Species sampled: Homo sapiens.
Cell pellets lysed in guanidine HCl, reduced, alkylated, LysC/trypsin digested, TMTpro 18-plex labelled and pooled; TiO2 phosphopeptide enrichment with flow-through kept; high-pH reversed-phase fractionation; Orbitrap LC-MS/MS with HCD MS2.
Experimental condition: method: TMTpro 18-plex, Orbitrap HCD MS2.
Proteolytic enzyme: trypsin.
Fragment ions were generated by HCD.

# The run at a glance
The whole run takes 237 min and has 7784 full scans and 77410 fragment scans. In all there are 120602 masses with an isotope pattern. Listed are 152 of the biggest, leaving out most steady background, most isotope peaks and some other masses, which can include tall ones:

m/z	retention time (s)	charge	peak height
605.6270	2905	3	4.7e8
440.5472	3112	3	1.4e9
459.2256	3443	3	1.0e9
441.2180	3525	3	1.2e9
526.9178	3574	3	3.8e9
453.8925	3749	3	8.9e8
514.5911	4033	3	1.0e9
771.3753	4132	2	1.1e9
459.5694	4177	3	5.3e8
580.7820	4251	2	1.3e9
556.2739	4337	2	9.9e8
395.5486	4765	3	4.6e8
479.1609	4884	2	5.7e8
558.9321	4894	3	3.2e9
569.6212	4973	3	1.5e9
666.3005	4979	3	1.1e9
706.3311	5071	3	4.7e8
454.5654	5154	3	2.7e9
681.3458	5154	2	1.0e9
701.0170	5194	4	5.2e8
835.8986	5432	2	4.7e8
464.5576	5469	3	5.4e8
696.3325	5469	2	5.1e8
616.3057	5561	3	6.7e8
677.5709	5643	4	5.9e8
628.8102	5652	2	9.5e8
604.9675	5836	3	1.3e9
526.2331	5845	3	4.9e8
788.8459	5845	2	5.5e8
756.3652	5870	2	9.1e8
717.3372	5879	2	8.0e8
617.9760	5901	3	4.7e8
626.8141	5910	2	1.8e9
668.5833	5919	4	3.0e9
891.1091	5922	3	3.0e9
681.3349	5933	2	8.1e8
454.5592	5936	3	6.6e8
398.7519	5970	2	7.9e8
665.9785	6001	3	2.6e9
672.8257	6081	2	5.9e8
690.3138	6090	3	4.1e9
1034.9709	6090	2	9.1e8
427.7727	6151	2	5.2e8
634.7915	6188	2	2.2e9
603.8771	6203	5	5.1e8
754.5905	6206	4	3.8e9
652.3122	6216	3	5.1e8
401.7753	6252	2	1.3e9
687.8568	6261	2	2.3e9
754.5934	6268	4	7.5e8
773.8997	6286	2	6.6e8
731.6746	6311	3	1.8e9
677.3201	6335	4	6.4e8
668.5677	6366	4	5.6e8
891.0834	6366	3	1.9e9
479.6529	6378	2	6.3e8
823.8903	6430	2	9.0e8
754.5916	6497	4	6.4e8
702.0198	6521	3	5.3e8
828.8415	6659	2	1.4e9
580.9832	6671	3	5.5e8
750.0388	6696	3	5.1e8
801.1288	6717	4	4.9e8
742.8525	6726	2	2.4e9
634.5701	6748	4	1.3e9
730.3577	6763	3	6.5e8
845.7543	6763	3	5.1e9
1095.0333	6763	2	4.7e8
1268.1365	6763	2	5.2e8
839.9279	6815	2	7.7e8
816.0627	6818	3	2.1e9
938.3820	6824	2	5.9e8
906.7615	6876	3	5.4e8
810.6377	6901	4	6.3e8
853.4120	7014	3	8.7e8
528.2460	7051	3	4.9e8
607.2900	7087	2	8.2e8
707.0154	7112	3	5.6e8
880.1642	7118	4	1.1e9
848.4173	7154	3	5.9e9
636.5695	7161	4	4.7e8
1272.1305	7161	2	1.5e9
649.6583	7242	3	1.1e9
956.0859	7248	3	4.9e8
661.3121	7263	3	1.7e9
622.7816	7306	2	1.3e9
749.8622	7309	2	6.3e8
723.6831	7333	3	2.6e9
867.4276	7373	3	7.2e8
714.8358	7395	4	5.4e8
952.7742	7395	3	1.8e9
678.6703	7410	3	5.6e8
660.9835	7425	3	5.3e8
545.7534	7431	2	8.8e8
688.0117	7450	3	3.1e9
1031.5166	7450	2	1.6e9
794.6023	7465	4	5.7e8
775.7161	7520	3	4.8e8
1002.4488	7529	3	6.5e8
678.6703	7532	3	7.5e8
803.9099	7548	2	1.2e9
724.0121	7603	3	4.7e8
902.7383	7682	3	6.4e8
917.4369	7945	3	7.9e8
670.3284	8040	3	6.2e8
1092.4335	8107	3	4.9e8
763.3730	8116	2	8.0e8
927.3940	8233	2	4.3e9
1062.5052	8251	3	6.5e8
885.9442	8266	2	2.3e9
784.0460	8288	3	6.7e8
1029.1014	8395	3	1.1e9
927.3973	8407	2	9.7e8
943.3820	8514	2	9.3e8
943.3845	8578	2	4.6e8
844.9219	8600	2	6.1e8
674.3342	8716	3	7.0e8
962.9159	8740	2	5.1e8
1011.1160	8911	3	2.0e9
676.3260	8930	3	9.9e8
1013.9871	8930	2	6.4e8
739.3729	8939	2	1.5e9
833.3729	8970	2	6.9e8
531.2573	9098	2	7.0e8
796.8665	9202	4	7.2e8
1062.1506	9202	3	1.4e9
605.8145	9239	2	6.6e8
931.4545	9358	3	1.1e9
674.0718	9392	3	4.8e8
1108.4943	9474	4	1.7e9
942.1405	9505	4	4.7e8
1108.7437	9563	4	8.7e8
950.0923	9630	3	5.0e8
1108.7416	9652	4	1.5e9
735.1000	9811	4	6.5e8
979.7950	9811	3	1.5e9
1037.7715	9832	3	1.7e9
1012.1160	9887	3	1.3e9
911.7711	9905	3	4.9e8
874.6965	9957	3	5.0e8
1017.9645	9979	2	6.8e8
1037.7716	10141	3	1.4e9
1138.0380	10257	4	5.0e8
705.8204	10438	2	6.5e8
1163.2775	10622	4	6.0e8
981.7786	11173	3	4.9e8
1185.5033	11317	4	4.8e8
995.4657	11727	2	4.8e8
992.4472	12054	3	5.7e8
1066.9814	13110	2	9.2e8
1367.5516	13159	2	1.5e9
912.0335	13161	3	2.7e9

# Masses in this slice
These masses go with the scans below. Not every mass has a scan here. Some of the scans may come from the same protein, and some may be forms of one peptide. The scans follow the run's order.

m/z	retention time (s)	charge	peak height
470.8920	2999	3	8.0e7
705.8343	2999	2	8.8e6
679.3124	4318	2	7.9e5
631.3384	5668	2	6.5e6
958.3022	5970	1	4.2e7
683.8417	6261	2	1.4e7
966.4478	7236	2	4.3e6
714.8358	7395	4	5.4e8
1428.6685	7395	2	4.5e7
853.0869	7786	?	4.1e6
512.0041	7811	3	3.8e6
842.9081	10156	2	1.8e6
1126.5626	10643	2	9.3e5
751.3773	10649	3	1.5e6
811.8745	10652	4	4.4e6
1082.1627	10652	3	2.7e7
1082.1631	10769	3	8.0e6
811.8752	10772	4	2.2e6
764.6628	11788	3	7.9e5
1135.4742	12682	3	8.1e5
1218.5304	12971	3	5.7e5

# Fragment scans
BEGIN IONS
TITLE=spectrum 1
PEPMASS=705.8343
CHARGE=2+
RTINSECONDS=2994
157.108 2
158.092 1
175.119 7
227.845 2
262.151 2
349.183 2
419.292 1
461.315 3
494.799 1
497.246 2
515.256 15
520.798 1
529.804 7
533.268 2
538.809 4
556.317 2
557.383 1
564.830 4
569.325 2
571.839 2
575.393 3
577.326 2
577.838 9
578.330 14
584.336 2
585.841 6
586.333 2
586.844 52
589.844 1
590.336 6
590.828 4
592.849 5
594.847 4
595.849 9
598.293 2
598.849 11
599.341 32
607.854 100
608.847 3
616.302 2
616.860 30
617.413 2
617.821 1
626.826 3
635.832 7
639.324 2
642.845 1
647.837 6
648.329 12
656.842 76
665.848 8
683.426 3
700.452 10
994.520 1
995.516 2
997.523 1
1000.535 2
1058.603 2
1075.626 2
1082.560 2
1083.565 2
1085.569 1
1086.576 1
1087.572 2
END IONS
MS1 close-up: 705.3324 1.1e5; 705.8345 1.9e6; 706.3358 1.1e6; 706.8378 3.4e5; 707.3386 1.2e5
Peptide call: (tmtpro)-RRT(ph)PS(ph)SSR
ID confidence: 90%
Next best: (tmtpro)-RRT(ph)PSS(ph)SR (5%)
Same sequence; the site is what is uncertain.
Source protein: Serine/arginine-rich splicing factor 11 (SRSF11, Q05519)
Matched peaks for the first candidate: 175.119: y1+ | 262.151: y2+ | 349.183: y3+ | 461.315: b1+ | 617.413: b2+ | 157.108: y1-H2O+ | 158.092: y1-NH3+ | 515.256: y5-H3PO4+ | 700.452: b3-H3PO4+ | 656.842: precursor-H3PO4++

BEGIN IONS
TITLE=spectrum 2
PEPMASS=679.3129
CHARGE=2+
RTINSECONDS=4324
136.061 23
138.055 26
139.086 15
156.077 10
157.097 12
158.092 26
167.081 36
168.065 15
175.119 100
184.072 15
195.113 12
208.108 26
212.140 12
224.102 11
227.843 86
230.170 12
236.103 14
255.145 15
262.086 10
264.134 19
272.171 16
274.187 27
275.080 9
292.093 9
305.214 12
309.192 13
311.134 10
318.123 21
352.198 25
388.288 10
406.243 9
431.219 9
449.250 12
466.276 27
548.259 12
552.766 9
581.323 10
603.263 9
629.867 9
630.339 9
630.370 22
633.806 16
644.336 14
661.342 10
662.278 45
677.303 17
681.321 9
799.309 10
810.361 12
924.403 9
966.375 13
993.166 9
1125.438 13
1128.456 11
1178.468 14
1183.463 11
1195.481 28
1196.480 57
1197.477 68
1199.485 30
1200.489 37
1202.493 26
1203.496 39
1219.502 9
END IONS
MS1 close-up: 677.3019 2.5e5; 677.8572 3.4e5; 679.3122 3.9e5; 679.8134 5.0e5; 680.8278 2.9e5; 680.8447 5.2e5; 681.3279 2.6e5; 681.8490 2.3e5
Peptide call: (tmtpro)-SC(cam)EENVC(cam)R
ID confidence: 99%
Source protein: Protein PRR14L (PRR14L, Q5THK1)
Matched peaks: 175.119: y1+ | 548.259: y4+ | 677.303: y5+ | 966.375: y7+ | 681.321: b3+ | 810.361: b4+ | 924.403: b5+ | 158.092: y1-NH3+ | 318.123: y2-NH3+ | 305.214: cleaved tag

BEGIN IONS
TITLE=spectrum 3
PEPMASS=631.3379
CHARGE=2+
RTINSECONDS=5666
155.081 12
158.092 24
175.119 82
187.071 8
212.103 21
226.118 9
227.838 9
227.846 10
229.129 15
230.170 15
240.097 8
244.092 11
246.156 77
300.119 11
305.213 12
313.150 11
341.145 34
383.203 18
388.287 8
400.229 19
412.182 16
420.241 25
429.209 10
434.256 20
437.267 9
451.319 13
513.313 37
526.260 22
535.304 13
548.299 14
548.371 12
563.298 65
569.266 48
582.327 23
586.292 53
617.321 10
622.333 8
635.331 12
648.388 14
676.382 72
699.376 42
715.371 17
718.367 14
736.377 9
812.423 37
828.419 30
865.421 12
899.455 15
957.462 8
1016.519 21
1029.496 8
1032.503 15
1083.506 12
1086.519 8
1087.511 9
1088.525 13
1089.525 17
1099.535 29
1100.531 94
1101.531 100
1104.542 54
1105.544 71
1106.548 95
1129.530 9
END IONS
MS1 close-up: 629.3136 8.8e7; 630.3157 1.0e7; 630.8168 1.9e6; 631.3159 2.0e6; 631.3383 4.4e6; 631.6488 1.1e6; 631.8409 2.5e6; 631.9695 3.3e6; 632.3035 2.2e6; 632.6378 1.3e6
Peptide call: (tmtpro)-EEIPGGEAR
ID confidence: 99%
Source protein: Gamma-taxilin (TXLNG, Q9NUQ3)
Matched peaks: 175.119: y1+ | 246.156: y2+ | 586.292: y6+ | 699.376: y7+ | 828.419: y8+ | 434.256: b1+ | 563.298: b2+ | 676.382: b3+ | 1016.519: b7+ | 158.092: y1-NH3+ | 229.129: y2-NH3+ | 569.266: y6-NH3+ | 535.304: a2+ | 648.388: a3+ | 622.333: precursor-H2O++ | 212.103: internal PGG | 244.092: internal GGE | 341.145: internal PGGE | 412.182: internal PGGEA | 305.213: cleaved tag
Another precursor seems to contribute: (tmtpro)-DQSTEQSPSDLPQR/3 at m/z 631.31, with 400.229: y3+ | 513.313: y4+ | 548.299: b2+ | 635.331: b3+ | 715.371: y6+ | 736.377: b4+ | 812.423: y7+ | 865.421: b5+ | 899.455: y8+

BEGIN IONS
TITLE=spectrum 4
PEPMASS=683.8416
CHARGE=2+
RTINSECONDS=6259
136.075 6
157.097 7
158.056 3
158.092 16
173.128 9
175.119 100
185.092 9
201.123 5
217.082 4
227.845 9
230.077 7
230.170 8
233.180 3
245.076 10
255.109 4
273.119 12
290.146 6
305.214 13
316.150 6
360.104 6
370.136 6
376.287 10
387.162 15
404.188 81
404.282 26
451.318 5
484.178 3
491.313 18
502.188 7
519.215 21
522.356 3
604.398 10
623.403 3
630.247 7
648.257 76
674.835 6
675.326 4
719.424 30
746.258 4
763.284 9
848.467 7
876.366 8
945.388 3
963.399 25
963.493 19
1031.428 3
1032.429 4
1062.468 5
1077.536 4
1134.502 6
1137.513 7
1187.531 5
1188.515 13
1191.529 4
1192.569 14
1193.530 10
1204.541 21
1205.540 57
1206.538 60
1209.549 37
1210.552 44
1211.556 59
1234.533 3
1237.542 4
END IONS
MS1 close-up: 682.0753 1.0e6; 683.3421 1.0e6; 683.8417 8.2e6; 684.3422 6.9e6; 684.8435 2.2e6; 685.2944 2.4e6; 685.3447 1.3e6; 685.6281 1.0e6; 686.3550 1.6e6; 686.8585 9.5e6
Peptide call: (tmtpro)-VSLDEDNDR
ID confidence: 99%
Source protein: Seizure 6-like protein 2 (SEZ6L2, Q6UXD5)
Matched peaks: 175.119: y1+ | 290.146: y2+ | 404.188: y3+ | 519.215: y4+ | 648.257: y5+ | 763.284: y6+ | 876.366: y7+ | 963.399: y8+ | 404.282: b1+ | 491.313: b2+ | 604.398: b3+ | 719.424: b4+ | 848.467: b5+ | 963.493: b6+ | 1077.536: b7+ | 1192.569: b8+ | 158.092: y1-NH3+ | 273.119: y2-NH3+ | 387.162: y3-NH3+ | 502.188: y4-NH3+ | 630.247: y5-H2O+ | 746.258: y6-NH3+ | 945.388: y8-H2O+ | 376.287: a1+ | 674.835: precursor-H2O++ | 675.326: precursor-NH3++ | 173.128: internal SL-CO | 201.123: internal SL | 217.082: internal DE-CO | 230.077: internal DN | 245.076: internal DE | 316.150: internal SLD | 360.104: internal DED | 305.214: cleaved tag

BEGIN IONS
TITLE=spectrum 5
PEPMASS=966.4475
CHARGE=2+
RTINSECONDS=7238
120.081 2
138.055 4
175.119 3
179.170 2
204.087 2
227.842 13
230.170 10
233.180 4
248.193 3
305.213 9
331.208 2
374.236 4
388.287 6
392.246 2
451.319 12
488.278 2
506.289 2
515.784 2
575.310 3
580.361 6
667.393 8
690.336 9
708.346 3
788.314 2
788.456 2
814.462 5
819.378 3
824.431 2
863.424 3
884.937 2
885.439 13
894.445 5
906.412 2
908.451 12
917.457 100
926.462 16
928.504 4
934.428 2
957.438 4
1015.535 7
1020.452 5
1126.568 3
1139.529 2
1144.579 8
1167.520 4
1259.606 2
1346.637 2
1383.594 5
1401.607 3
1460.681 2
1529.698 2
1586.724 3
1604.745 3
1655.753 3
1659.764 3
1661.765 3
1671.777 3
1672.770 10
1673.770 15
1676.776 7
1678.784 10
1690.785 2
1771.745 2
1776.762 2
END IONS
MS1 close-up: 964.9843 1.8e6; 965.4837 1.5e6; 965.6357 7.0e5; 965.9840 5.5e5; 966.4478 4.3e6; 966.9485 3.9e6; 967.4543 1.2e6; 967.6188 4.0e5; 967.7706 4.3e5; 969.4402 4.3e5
Peptide call: (tmtpro)-S(ph)NSDESNFSEK(tmtpro)
ID confidence: 55%
Next best: (tmtpro)-SNS(ph)DESNFSEK(tmtpro) (45%)
Same sequence; the site is what is uncertain.
Source protein: B-cell lymphoma/leukemia 10 (BCL10, O95999)
Matched peaks for the first candidate: 451.319: y1+ | 580.361: y2+ | 667.393: y3+ | 814.462: y4+ | 928.504: y5+ | 1015.535: y6+ | 1144.579: y7+ | 1259.606: y8+ | 1346.637: y9+ | 1460.681: y10+ | 788.314: b4+ | 1126.568: y7-H2O+ | 488.278: b2-H3PO4+ | 575.310: b3-H3PO4+ | 690.336: b4-H3PO4+ | 819.378: b5-H3PO4+ | 906.412: b6-H3PO4+ | 1020.452: b7-H3PO4+ | 1167.520: b8-H3PO4+ | 1383.594: b10-H3PO4+ | 917.457: precursor-H3PO4++ | 957.438: precursor-H2O++ | 120.081: imm F | 305.213: cleaved tag

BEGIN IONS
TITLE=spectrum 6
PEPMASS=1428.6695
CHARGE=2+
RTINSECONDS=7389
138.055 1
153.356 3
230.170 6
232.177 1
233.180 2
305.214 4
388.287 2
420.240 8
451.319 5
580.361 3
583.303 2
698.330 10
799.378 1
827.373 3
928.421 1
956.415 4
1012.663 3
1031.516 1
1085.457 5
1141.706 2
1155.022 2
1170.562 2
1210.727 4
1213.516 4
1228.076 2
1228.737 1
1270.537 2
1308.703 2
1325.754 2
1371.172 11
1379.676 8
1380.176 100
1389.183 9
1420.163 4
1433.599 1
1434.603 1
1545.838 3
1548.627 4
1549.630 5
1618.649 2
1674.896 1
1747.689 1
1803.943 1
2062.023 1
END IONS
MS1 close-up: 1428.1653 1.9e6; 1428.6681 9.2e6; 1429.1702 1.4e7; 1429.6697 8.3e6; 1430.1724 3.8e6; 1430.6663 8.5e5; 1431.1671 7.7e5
Peptide call: (tmtpro)-DYDEEEQGYDS(ph)EK(tmtpro)EK(tmtpro)
ID confidence: 99%
Source protein: Serine/arginine-rich splicing factor 11 (SRSF11, Q05519)
Matched peaks: 451.319: y1+ | 580.361: y2+ | 1012.663: y3+ | 1141.706: y4+ | 1308.703: y5+ | 420.240: b1+ | 583.303: b2+ | 698.330: b3+ | 827.373: b4+ | 956.415: b5+ | 1085.457: b6+ | 1213.516: b7+ | 1270.537: b8+ | 1433.599: b9+ | 1548.627: b10+ | 1210.727: y5-H3PO4+ | 1325.754: y6-H3PO4+ | 1545.838: y8-H3PO4+ | 799.378: a4+ | 928.421: a5+ | 1379.676: precursor-H3PO4++ | 1420.163: precursor-NH3++ | 305.214: cleaved tag | 1434.603: b9+ isotope | 1549.630: b10+ isotope

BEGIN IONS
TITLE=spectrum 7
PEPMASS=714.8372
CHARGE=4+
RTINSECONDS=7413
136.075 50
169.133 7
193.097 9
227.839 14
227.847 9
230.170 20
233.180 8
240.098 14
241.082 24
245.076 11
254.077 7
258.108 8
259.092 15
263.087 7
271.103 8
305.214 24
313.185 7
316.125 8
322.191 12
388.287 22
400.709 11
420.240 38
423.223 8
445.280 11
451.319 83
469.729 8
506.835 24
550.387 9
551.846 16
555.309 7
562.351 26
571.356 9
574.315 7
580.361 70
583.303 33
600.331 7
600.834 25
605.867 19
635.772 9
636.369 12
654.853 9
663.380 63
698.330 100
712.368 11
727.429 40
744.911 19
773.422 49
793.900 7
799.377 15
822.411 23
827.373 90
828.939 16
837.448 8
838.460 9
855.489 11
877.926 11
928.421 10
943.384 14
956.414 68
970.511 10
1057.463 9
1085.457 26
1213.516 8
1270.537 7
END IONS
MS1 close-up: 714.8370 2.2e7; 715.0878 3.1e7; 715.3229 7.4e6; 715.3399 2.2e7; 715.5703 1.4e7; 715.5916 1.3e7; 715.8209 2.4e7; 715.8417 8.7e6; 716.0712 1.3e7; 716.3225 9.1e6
The same neutral mass as scan 6, in a different charge state and at about the same time. The peaks in common include scan 6's b3+, b4+, b5+, b6+, b7+, b8+, y1+ and y2+.
Peptide call: (tmtpro)-DYDEEEQGYDS(ph)EK(tmtpro)EK(tmtpro)
ID confidence: 99%
Source protein: Serine/arginine-rich splicing factor 11 (SRSF11, Q05519)
Matched peaks: 451.319: y1+ | 580.361: y2+ | 506.835: y3++ | 571.356: y4++ | 654.853: y5++ | 712.368: y6++ | 793.900: y7++ | 822.411: y8++ | 420.240: b1+ | 583.303: b2+ | 698.330: b3+ | 827.373: b4+ | 956.414: b5+ | 1085.457: b6+ | 1213.516: b7+ | 1270.537: b8+ | 562.351: y2-H2O+ | 605.867: y5-H3PO4++ | 663.380: y6-H3PO4++ | 744.911: y7-H3PO4++ | 773.422: y8-H3PO4++ | 837.448: y9-H3PO4++ | 877.926: y9-NH3++ | 555.309: a2+ | 799.377: a4+ | 928.421: a5+ | 1057.463: a6+ | 240.098: internal EQ-H2O | 241.082: internal EE-H2O | 245.076: internal DE | 258.108: internal EQ | 259.092: internal EE | 136.075: imm Y | 305.214: cleaved tag

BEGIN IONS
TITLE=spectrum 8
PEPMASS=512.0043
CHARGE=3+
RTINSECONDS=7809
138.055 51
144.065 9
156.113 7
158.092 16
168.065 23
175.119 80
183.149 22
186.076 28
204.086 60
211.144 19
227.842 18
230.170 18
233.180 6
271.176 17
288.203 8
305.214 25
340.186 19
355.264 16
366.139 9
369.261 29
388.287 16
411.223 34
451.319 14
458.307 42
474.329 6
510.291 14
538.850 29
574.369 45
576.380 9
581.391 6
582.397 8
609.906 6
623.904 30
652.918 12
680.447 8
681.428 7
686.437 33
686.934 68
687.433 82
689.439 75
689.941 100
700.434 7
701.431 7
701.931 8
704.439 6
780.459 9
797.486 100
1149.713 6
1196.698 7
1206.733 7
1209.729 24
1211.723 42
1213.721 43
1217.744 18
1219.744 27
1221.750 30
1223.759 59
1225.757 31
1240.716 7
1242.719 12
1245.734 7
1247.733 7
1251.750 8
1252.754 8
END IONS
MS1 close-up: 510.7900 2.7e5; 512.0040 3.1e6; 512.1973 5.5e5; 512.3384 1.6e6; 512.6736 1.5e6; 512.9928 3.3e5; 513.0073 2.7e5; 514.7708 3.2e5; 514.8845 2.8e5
Peptide call: (tmtpro)-K(tmtpro)PLEAVLR
ID confidence: 99%
Source protein: Metastasis-associated protein MTA1 (MTA1, Q13330)
Matched peaks: 175.119: y1+ | 288.203: y2+ | 458.307: y4+ | 700.434: y6+ | 797.486: y7+ | 369.261: b1++ | 474.329: b3++ | 538.850: b4++ | 574.369: b5++ | 623.904: b6++ | 680.447: b7++ | 158.092: y1-NH3+ | 271.176: y2-NH3+ | 780.459: y7-NH3+ | 340.186: internal PLE | 411.223: internal PLEA | 510.291: internal PLEAV | 305.214: cleaved tag

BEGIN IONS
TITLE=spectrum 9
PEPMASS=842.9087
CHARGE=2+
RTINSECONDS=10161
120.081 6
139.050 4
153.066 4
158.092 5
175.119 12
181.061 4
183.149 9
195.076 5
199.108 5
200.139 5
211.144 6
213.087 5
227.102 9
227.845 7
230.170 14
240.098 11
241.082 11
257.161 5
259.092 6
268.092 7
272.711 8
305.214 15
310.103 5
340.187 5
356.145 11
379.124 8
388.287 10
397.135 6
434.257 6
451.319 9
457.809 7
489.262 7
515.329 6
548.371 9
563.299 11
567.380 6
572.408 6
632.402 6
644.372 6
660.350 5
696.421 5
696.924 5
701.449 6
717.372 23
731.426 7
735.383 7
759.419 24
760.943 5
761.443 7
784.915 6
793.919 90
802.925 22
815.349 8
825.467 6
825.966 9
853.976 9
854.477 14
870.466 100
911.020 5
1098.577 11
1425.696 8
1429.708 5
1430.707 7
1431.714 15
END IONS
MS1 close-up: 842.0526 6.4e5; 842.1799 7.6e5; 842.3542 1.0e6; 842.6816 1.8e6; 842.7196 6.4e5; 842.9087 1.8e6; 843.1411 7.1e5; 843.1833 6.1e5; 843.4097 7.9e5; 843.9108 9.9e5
Peptide call: (tmtpro)-S(ph)DLDPEELAGVR
ID confidence: 80%
Source protein: pre-rRNA 2'-O-ribose RNA methyltransferase FTSJ3 (FTSJ3, Q8IY81), if the peptide is right
Matched peaks: 175.119: y1+ | 515.329: y5+ | 644.372: y6+ | 870.466: y8+ | 1098.577: y10+ | 815.349: b4+ | 158.092: y1-NH3+ | 257.161: y2-NH3+ | 489.262: b2-H3PO4+ | 717.372: b4-H3PO4+ | 793.919: precursor-H3PO4++ | 356.145: internal PEE | 305.214: cleaved tag

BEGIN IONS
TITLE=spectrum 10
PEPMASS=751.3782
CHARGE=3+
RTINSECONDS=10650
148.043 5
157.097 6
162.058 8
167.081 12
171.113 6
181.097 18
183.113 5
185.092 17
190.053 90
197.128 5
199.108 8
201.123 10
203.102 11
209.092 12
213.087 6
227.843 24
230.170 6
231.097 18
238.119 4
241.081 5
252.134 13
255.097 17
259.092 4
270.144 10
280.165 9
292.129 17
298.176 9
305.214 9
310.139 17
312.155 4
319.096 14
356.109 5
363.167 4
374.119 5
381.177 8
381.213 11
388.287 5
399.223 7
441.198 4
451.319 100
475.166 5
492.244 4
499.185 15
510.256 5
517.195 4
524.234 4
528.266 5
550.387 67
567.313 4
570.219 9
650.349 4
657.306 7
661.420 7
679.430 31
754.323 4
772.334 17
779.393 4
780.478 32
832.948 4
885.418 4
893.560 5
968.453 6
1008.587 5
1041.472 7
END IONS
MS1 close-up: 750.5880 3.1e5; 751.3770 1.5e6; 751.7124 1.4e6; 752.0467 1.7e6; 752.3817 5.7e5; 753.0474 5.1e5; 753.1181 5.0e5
Peptide call: (ac)-M(ox)EPTAPSLTEEDLTEVK(tmtpro)
ID confidence: 99%
Source protein: B-cell lymphoma/leukemia 10 (BCL10, O95999)
Matched peaks: 451.319: y1+ | 550.387: y2+ | 679.430: y3+ | 780.478: y4+ | 893.560: y5+ | 1008.587: y6+ | 832.948: y12++ | 190.053: b1+ | 319.096: b2+ | 517.195: b4+ | 661.420: y3-H2O+ | 255.097: b2-CH4SO+ | 499.185: b4-H2O+ | 524.234: b5-CH4SO+ | 570.219: b5-H2O+ | 162.058: a1+ | 157.097: internal PS-CO | 167.081: internal PS-H2O | 171.113: internal PT-CO | 181.097: internal PT-H2O | 183.113: internal SL-H2O | 185.092: internal PS | 199.108: internal PT | 201.123: internal SL | 203.102: internal TE-CO | 213.087: internal TE-H2O | 231.097: internal TE | 241.081: internal EE-H2O | 252.134: internal PTA-H2O | 259.092: internal EE | 270.144: internal PTA | 280.165: internal PSL-H2O | 298.176: internal PSL | 356.109: internal EED-H2O | 374.119: internal EED | 399.223: internal PSLT | 475.166: internal TEED | 528.266: internal PSLTE | 567.313: internal PTAPSL | 657.306: internal PSLTEE | 305.214: cleaved tag

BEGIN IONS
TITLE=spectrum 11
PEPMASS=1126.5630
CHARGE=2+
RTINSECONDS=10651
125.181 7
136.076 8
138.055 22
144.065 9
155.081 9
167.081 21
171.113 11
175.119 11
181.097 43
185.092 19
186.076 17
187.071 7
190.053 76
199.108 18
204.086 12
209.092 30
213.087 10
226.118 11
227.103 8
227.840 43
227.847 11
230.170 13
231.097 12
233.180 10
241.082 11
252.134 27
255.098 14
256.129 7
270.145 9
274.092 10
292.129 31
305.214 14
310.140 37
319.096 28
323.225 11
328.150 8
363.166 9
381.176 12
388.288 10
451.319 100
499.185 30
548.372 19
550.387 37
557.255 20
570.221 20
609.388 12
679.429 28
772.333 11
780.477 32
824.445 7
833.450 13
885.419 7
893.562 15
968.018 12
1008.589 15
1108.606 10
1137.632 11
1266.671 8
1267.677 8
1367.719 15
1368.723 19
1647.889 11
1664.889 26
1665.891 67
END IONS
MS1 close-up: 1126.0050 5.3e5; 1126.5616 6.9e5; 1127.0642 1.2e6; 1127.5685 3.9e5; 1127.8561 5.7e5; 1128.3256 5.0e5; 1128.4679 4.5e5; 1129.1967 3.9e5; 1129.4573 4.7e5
The same neutral mass as scan 10, in a different charge state and at about the same time. Recurring here: scan 10's b1+, b2+, y1+, y2+, y3+, y4+, y5+ and y6+.
Peptide call: (ac)-M(ox)EPTAPSLTEEDLTEVK(tmtpro)
ID confidence: 99%
Source protein: B-cell lymphoma/leukemia 10 (BCL10, O95999)
Matched peaks: 451.319: y1+ | 550.387: y2+ | 679.429: y3+ | 780.477: y4+ | 893.562: y5+ | 1008.589: y6+ | 1137.632: y7+ | 1266.671: y8+ | 1367.719: y9+ | 1664.889: y12+ | 190.053: b1+ | 319.096: b2+ | 255.098: b2-CH4SO+ | 499.185: b4-H2O+ | 570.221: b5-H2O+ | 252.134: internal PTA-H2O | 256.129: internal APS | 270.145: internal PTA | 310.140: internal EPT-H2O | 328.150: internal EPT | 305.214: cleaved tag | 1267.677: y8+ isotope | 1368.723: y9+ isotope

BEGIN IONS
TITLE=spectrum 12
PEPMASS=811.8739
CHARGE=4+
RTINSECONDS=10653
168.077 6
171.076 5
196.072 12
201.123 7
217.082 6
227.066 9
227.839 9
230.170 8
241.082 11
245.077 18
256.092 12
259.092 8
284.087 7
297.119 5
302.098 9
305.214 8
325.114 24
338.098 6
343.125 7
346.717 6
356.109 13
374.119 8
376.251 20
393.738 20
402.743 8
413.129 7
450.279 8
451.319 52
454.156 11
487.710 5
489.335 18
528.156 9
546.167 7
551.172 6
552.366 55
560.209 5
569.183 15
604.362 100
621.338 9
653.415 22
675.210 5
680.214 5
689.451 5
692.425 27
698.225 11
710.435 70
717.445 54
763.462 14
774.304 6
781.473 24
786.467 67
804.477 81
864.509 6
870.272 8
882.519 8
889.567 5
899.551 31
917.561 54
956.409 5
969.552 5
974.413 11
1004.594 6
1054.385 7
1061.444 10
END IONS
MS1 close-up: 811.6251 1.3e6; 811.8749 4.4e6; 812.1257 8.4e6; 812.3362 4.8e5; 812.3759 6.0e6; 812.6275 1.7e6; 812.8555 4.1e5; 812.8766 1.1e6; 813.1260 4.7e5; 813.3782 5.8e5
Peptide call: (tmtpro)-ALDISLSS(ph)GEEDEGDEEDSTAGTTK(tmtpro)
ID confidence: 90%
Source protein: pre-rRNA 2'-O-ribose RNA methyltransferase FTSJ3 (FTSJ3, Q8IY81)
Matched peaks: 451.319: y1+ | 552.366: y2+ | 653.415: y3+ | 710.435: y4+ | 781.473: y5+ | 882.519: y6+ | 969.552: y7+ | 376.251: b1+ | 489.335: b2+ | 604.362: b3+ | 717.445: b4+ | 804.477: b5+ | 917.561: b6+ | 1004.594: b7+ | 692.425: y4-H2O+ | 346.717: y4-H2O++ | 763.462: y5-H2O+ | 864.509: y6-H2O+ | 786.467: b5-H2O+ | 899.551: b6-H2O+ | 689.451: a4+ | 889.567: a6+ | 201.123: internal IS | 217.082: internal ED-CO | 227.066: internal ED-H2O | 241.082: internal EE-H2O | 245.077: internal ED | 259.092: internal EE | 284.087: internal DEG-H2O | 302.098: internal DEG | 356.109: internal EED-H2O | 374.119: internal EED | 305.214: cleaved tag

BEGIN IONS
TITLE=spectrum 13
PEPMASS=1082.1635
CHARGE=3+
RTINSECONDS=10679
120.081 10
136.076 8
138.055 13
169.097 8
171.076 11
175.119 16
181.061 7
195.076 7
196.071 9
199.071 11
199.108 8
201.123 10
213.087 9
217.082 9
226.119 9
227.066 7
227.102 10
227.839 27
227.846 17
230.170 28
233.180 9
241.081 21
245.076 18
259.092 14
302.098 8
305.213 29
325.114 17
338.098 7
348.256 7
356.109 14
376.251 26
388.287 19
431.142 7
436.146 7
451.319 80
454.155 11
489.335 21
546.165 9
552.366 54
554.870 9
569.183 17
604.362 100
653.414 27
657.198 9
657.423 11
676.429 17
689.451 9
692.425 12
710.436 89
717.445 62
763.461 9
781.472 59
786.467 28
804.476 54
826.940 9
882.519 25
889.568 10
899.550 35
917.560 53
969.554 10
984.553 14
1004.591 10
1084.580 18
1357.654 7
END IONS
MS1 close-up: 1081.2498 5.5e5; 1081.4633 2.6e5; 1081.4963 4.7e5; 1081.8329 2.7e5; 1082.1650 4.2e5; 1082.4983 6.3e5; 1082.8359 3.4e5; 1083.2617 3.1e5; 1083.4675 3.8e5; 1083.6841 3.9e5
Same neutral mass as scan 12, at another charge and at about the same time. The peaks in common include scan 12's b7+, y1+, y2+, y3+, y4+, y5+, y6+ and y7+.
Peptide call: (tmtpro)-ALDISLSS(ph)GEEDEGDEEDSTAGTTK(tmtpro)
ID confidence: 95%
Source protein: pre-rRNA 2'-O-ribose RNA methyltransferase FTSJ3 (FTSJ3, Q8IY81)
Matched peaks: 451.319: y1+ | 552.366: y2+ | 653.414: y3+ | 710.436: y4+ | 781.472: y5+ | 882.519: y6+ | 969.554: y7+ | 1084.580: y8+ | 376.251: b1+ | 489.335: b2+ | 604.362: b3+ | 717.445: b4+ | 804.476: b5+ | 917.560: b6+ | 1004.591: b7+ | 1357.654: b10+ | 692.425: y4-H2O+ | 763.461: y5-H2O+ | 786.467: b5-H2O+ | 899.550: b6-H2O+ | 348.256: a1+ | 689.451: a4+ | 889.568: a6+ | 201.123: internal IS | 217.082: internal ED-CO | 227.066: internal ED-H2O | 241.081: internal EE-H2O | 245.076: internal ED | 259.092: internal EE | 302.098: internal DEG | 431.142: internal GEED | 305.213: cleaved tag

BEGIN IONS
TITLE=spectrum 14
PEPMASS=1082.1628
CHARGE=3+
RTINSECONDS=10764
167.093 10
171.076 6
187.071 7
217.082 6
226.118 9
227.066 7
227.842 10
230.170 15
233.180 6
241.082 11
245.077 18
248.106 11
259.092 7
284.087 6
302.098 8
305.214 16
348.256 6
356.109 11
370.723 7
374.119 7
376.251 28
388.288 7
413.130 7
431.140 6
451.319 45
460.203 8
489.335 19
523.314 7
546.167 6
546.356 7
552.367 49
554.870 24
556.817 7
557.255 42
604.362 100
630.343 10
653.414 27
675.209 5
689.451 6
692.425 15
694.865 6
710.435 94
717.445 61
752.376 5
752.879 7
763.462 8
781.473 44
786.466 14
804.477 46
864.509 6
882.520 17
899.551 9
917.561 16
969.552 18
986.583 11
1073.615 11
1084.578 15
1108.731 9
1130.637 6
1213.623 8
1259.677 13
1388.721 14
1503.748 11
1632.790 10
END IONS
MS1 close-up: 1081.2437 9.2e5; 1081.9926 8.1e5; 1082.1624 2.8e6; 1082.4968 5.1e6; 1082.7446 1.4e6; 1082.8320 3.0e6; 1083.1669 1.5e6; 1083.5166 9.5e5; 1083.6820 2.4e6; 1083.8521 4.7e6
Same neutral mass as scan 12, in a different charge state, but 2 min later. A modification may sit on another residue here, which would move the fragments between the two sites. The peaks in common include scan 12's b6+, y1+, y2+, y3+, y4+, y5+, y6+ and y7+.
Peptide call: (tmtpro)-ALDISLS(ph)SGEEDEGDEEDSTAGTTK(tmtpro)
ID confidence: 65%
Next best: (tmtpro)-ALDISLSS(ph)GEEDEGDEEDSTAGTTK(tmtpro) (35%)
Same sequence; the site is what is uncertain.
Source protein: pre-rRNA 2'-O-ribose RNA methyltransferase FTSJ3 (FTSJ3, Q8IY81)
Matched peaks for the first candidate: 451.319: y1+ | 552.367: y2+ | 653.414: y3+ | 710.435: y4+ | 781.473: y5+ | 882.520: y6+ | 969.552: y7+ | 1213.623: y9+ | 376.251: b1+ | 489.335: b2+ | 604.362: b3+ | 717.445: b4+ | 804.477: b5+ | 917.561: b6+ | 692.425: y4-H2O+ | 763.462: y5-H2O+ | 864.509: y6-H2O+ | 786.466: b5-H2O+ | 899.551: b6-H2O+ | 986.583: b7-H3PO4+ | 1073.615: b8-H3PO4+ | 1130.637: b9-H3PO4+ | 1259.677: b10-H3PO4+ | 1388.721: b11-H3PO4+ | 1503.748: b12-H3PO4+ | 1632.790: b13-H3PO4+ | 348.256: a1+ | 689.451: a4+ | 187.071: internal GE | 217.082: internal ED-CO | 227.066: internal ED-H2O | 241.082: internal EE-H2O | 245.077: internal ED | 259.092: internal EE | 284.087: internal DEG-H2O | 302.098: internal DEG | 356.109: internal EED-H2O | 374.119: internal EED | 431.140: internal GEED | 305.214: cleaved tag

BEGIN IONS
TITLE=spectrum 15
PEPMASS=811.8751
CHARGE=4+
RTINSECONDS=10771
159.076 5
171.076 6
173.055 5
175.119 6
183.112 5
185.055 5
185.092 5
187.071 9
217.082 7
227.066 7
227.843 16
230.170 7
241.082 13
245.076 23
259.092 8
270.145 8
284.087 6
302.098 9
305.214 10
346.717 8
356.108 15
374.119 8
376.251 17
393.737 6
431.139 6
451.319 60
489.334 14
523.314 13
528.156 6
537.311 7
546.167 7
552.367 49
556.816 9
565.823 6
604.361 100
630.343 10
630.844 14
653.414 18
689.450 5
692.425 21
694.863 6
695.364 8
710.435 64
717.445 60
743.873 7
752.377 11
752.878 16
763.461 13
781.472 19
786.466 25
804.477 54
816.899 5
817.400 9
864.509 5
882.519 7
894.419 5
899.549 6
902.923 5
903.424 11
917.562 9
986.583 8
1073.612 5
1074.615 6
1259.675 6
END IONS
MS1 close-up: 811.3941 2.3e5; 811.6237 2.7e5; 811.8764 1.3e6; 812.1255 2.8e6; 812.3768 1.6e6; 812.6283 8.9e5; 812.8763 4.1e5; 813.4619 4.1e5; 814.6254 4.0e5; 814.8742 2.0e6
Same neutral mass as scan 13, in a different charge state, but 2 min later. A modification may sit on another residue here, which would move the fragments between the two sites. The peaks in common include scan 13's b5+, b6+, y1+, y2+, y3+, y4+, y5+ and y6+.
Peptide call: (tmtpro)-ALDISLS(ph)SGEEDEGDEEDSTAGTTK(tmtpro)
ID confidence: 70%
Next best: (tmtpro)-ALDISLSS(ph)GEEDEGDEEDSTAGTTK(tmtpro) (25%)
Same sequence; the site is what is uncertain.
Source protein: pre-rRNA 2'-O-ribose RNA methyltransferase FTSJ3 (FTSJ3, Q8IY81)
Matched peaks for the first candidate: 451.319: y1+ | 552.367: y2+ | 653.414: y3+ | 710.435: y4+ | 781.472: y5+ | 882.519: y6+ | 376.251: b1+ | 489.334: b2+ | 604.361: b3+ | 717.445: b4+ | 804.477: b5+ | 917.562: b6+ | 692.425: y4-H2O+ | 346.717: y4-H2O++ | 763.461: y5-H2O+ | 864.509: y6-H2O+ | 786.466: b5-H2O+ | 899.549: b6-H2O+ | 986.583: b7-H3PO4+ | 1073.612: b8-H3PO4+ | 1259.675: b10-H3PO4+ | 689.450: a4+ | 159.076: internal GT | 173.055: internal GD | 187.071: internal GE | 217.082: internal ED-CO | 227.066: internal ED-H2O | 241.082: internal EE-H2O | 245.076: internal ED | 259.092: internal EE | 284.087: internal DEG-H2O | 302.098: internal DEG | 356.108: internal EED-H2O | 374.119: internal EED | 431.139: internal GEED | 305.214: cleaved tag | 1074.615: b8-H3PO4+ isotope

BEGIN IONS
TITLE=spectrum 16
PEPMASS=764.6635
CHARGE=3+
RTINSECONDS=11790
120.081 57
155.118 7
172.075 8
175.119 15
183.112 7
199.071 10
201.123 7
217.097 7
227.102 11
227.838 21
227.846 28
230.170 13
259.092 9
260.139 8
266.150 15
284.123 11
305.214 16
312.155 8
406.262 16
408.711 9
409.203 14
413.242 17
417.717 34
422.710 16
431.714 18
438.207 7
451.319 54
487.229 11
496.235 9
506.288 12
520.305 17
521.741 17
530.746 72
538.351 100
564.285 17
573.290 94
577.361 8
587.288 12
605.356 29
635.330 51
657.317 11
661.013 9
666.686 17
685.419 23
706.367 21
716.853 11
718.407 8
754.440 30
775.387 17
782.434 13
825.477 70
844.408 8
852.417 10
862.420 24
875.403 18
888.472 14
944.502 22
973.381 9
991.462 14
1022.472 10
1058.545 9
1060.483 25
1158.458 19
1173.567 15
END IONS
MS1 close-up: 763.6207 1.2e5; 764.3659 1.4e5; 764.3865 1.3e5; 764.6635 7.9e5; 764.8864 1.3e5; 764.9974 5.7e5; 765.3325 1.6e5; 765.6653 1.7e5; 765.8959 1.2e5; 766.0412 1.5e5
Peptide call: (tmtpro)-TNDAS(ph)SES(ph)IAS(ph)FSK(tmtpro)
ID confidence: 70%
Next best: (tmtpro)-TNDASS(ph)ES(ph)IAS(ph)FSK(tmtpro) (30%)
Same sequence; the site is what is uncertain.
Source protein: STE20-related kinase adapter protein alpha (STRADA, Q7RTN6)
Matched peaks for the first candidate: 451.319: y1+ | 538.351: y2+ | 685.419: y3+ | 852.417: y4+ | 406.262: b1+ | 520.305: b2+ | 635.330: b3+ | 706.367: b4+ | 754.440: y4-H3PO4+ | 825.477: y5-H3PO4+ | 413.242: y5-H3PO4++ | 775.387: b5-H3PO4+ | 862.420: b6-H3PO4+ | 991.462: b7-H3PO4+ | 1158.458: b8-H3PO4+ | 120.081: imm F | 305.214: cleaved tag

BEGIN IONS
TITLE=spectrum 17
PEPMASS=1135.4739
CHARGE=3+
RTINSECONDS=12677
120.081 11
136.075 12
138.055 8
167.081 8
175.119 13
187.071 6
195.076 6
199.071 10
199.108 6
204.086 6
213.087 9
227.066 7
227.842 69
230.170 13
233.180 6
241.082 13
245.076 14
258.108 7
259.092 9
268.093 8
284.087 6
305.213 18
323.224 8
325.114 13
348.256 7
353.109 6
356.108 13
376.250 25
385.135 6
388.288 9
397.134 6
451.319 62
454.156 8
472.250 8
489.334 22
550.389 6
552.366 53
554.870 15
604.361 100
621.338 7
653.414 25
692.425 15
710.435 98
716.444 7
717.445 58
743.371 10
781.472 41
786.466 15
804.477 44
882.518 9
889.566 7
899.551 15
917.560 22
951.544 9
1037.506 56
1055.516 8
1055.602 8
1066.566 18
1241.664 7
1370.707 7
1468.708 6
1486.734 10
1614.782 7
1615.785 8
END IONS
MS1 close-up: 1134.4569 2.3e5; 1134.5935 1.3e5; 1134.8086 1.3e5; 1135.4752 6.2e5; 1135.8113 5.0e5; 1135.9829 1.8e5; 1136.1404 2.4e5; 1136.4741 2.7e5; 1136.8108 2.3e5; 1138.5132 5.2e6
Against scan 13, this peptide measures about 159.93 Da heavier. Shared peaks include scan 13's b5+, b6+, y1+, y2+, y3+, y4+, y5+ and y6+.
Peptide call: (tmtpro)-ALDISLS(ph)S(ph)GEEDEGDEEDS(ph)TAGTTK(tmtpro)
ID confidence: 90%
Source protein: pre-rRNA 2'-O-ribose RNA methyltransferase FTSJ3 (FTSJ3, Q8IY81)
Matched peaks: 451.319: y1+ | 552.366: y2+ | 653.414: y3+ | 710.435: y4+ | 781.472: y5+ | 882.518: y6+ | 376.250: b1+ | 489.334: b2+ | 604.361: b3+ | 717.445: b4+ | 804.477: b5+ | 917.560: b6+ | 692.425: y4-H2O+ | 951.544: y7-H3PO4+ | 786.466: b5-H2O+ | 899.551: b6-H2O+ | 348.256: a1+ | 889.566: a6+ | 187.071: internal GE | 227.066: internal ED-H2O | 241.082: internal EE-H2O | 245.076: internal ED | 259.092: internal EE | 305.213: cleaved tag

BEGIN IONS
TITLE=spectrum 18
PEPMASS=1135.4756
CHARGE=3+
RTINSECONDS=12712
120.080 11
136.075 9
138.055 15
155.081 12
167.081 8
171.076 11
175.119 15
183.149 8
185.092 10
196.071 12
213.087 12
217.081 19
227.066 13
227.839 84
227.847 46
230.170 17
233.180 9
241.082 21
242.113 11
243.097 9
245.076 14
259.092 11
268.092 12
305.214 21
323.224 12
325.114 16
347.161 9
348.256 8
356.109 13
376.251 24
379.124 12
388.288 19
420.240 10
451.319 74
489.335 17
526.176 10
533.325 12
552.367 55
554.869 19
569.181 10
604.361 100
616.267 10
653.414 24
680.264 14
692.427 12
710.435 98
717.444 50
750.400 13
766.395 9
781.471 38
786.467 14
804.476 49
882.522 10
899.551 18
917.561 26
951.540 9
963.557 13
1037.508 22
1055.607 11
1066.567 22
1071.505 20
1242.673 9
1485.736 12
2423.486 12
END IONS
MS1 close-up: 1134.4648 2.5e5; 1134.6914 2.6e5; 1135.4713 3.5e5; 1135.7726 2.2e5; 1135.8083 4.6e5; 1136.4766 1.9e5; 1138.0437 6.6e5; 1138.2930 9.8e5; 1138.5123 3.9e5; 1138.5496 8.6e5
Same precursor as scan 17. The peaks in common include scan 17's b5+, b6+, y1+, y2+, y3+, y4+, y5+ and y6+.
Peptide call: (tmtpro)-ALDISLS(ph)S(ph)GEEDEGDEEDS(ph)TAGTTK(tmtpro)
ID confidence: 98%
Source protein: pre-rRNA 2'-O-ribose RNA methyltransferase FTSJ3 (FTSJ3, Q8IY81)
Matched peaks: 451.319: y1+ | 552.367: y2+ | 653.414: y3+ | 710.435: y4+ | 781.471: y5+ | 882.522: y6+ | 376.251: b1+ | 489.335: b2+ | 604.361: b3+ | 717.444: b4+ | 804.476: b5+ | 917.561: b6+ | 692.427: y4-H2O+ | 951.540: y7-H3PO4+ | 786.467: b5-H2O+ | 899.551: b6-H2O+ | 348.256: a1+ | 217.081: internal ED-CO | 227.066: internal ED-H2O | 241.082: internal EE-H2O | 245.076: internal ED | 259.092: internal EE | 305.214: cleaved tag

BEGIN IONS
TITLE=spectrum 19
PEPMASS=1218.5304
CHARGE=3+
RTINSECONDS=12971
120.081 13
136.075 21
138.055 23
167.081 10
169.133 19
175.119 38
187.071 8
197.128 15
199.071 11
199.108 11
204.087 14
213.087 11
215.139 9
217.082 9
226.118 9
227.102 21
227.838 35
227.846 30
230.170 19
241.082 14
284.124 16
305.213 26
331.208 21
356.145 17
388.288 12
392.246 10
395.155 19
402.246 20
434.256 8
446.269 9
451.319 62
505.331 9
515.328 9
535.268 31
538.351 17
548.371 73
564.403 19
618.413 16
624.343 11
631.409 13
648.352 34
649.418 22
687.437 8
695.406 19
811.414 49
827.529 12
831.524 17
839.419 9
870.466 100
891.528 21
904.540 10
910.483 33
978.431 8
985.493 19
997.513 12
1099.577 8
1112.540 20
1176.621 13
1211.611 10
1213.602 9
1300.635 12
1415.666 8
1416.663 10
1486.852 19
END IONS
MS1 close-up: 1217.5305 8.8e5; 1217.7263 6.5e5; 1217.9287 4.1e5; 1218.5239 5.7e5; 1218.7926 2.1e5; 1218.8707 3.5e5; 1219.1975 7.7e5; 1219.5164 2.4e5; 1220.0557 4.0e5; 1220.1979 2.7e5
Peptide call: (tmtpro)-DDIYVSDVEDDGDDTS(ph)LDSDLDPEELAGVR
ID confidence: 60%
Next best: (tmtpro)-DDIYVSDVEDDGDDT(ph)SLDSDLDPEELAGVR (35%)
Same sequence; the site is what is uncertain.
Source protein: pre-rRNA 2'-O-ribose RNA methyltransferase FTSJ3 (FTSJ3, Q8IY81)
Matched peaks for the first candidate: 175.119: y1+ | 331.208: y3+ | 402.246: y4+ | 515.328: y5+ | 870.466: y8+ | 985.493: y9+ | 1213.602: y11+ | 1300.635: y12+ | 1415.666: y13+ | 535.268: b2+ | 648.352: b3+ | 811.414: b4+ | 910.483: b5+ | 997.513: b6+ | 1112.540: b7+ | 1211.611: b8+ | 392.246: a1+ | 356.145: internal PEE | 136.075: imm Y | 305.213: cleaved tag | 1416.663: y13+ isotope

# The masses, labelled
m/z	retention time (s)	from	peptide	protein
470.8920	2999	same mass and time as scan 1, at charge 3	(tmtpro)-RRT(ph)PS(ph)SSR (site uncertain)	SRSF11
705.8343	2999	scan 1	(tmtpro)-RRT(ph)PS(ph)SSR (site uncertain)	SRSF11
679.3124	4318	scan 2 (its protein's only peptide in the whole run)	(tmtpro)-SC(cam)EENVC(cam)R	PRR14L (rests on one peptide)
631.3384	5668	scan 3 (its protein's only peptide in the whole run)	(tmtpro)-EEIPGGEAR	TXLNG (rests on one peptide)
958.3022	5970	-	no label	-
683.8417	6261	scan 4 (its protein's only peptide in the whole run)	(tmtpro)-VSLDEDNDR	SEZ6L2 (rests on one peptide)
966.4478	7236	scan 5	(tmtpro)-S(ph)NSDESNFSEK(tmtpro) (site uncertain)	BCL10
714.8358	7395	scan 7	(tmtpro)-DYDEEEQGYDS(ph)EK(tmtpro)EK(tmtpro)	SRSF11
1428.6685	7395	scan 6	(tmtpro)-DYDEEEQGYDS(ph)EK(tmtpro)EK(tmtpro)	SRSF11
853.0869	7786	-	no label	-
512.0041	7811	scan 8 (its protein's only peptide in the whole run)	(tmtpro)-K(tmtpro)PLEAVLR	MTA1 (rests on one peptide)
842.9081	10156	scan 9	(tmtpro)-S(ph)DLDPEELAGVR (uncertain)	FTSJ3, if the peptide is right
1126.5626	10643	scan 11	(ac)-M(ox)EPTAPSLTEEDLTEVK(tmtpro)	BCL10
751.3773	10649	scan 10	(ac)-M(ox)EPTAPSLTEEDLTEVK(tmtpro)	BCL10
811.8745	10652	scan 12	(tmtpro)-ALDISLSS(ph)GEEDEGDEEDSTAGTTK(tmtpro)	FTSJ3
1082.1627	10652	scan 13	(tmtpro)-ALDISLSS(ph)GEEDEGDEEDSTAGTTK(tmtpro)	FTSJ3
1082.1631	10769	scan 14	(tmtpro)-ALDISLS(ph)SGEEDEGDEEDSTAGTTK(tmtpro) (site uncertain)	FTSJ3
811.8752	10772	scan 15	(tmtpro)-ALDISLS(ph)SGEEDEGDEEDSTAGTTK(tmtpro) (site uncertain)	FTSJ3
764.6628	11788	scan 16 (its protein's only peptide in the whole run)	(tmtpro)-TNDAS(ph)SES(ph)IAS(ph)FSK(tmtpro) (site uncertain)	STRADA (rests on one peptide)
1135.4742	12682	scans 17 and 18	(tmtpro)-ALDISLS(ph)S(ph)GEEDEGDEEDS(ph)TAGTTK(tmtpro)	FTSJ3
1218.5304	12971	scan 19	(tmtpro)-DDIYVSDVEDDGDDTS(ph)LDSDLDPEELAGVR (site uncertain)	FTSJ3

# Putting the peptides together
- Scans 1, 6 and 7: 2 peptides of Serine/arginine-rich splicing factor 11 (SRSF11, Q05519). These scans cover residues 258-265 and 424-438 of its 484 residues.
- Scans 5, 10 and 11: 2 peptides of B-cell lymphoma/leukemia 10 (BCL10, O95999). These scans cover residues 1-17 and 136-146 of its 233 residues.
- Scans 12, 13, 14, 15, 17, 18 and 19: 2 peptides of pre-rRNA 2'-O-ribose RNA methyltransferase FTSJ3 (FTSJ3, Q8IY81). These scans cover residues 329-353 and 453-482 of its 847 residues. Scan 9 may belong here too.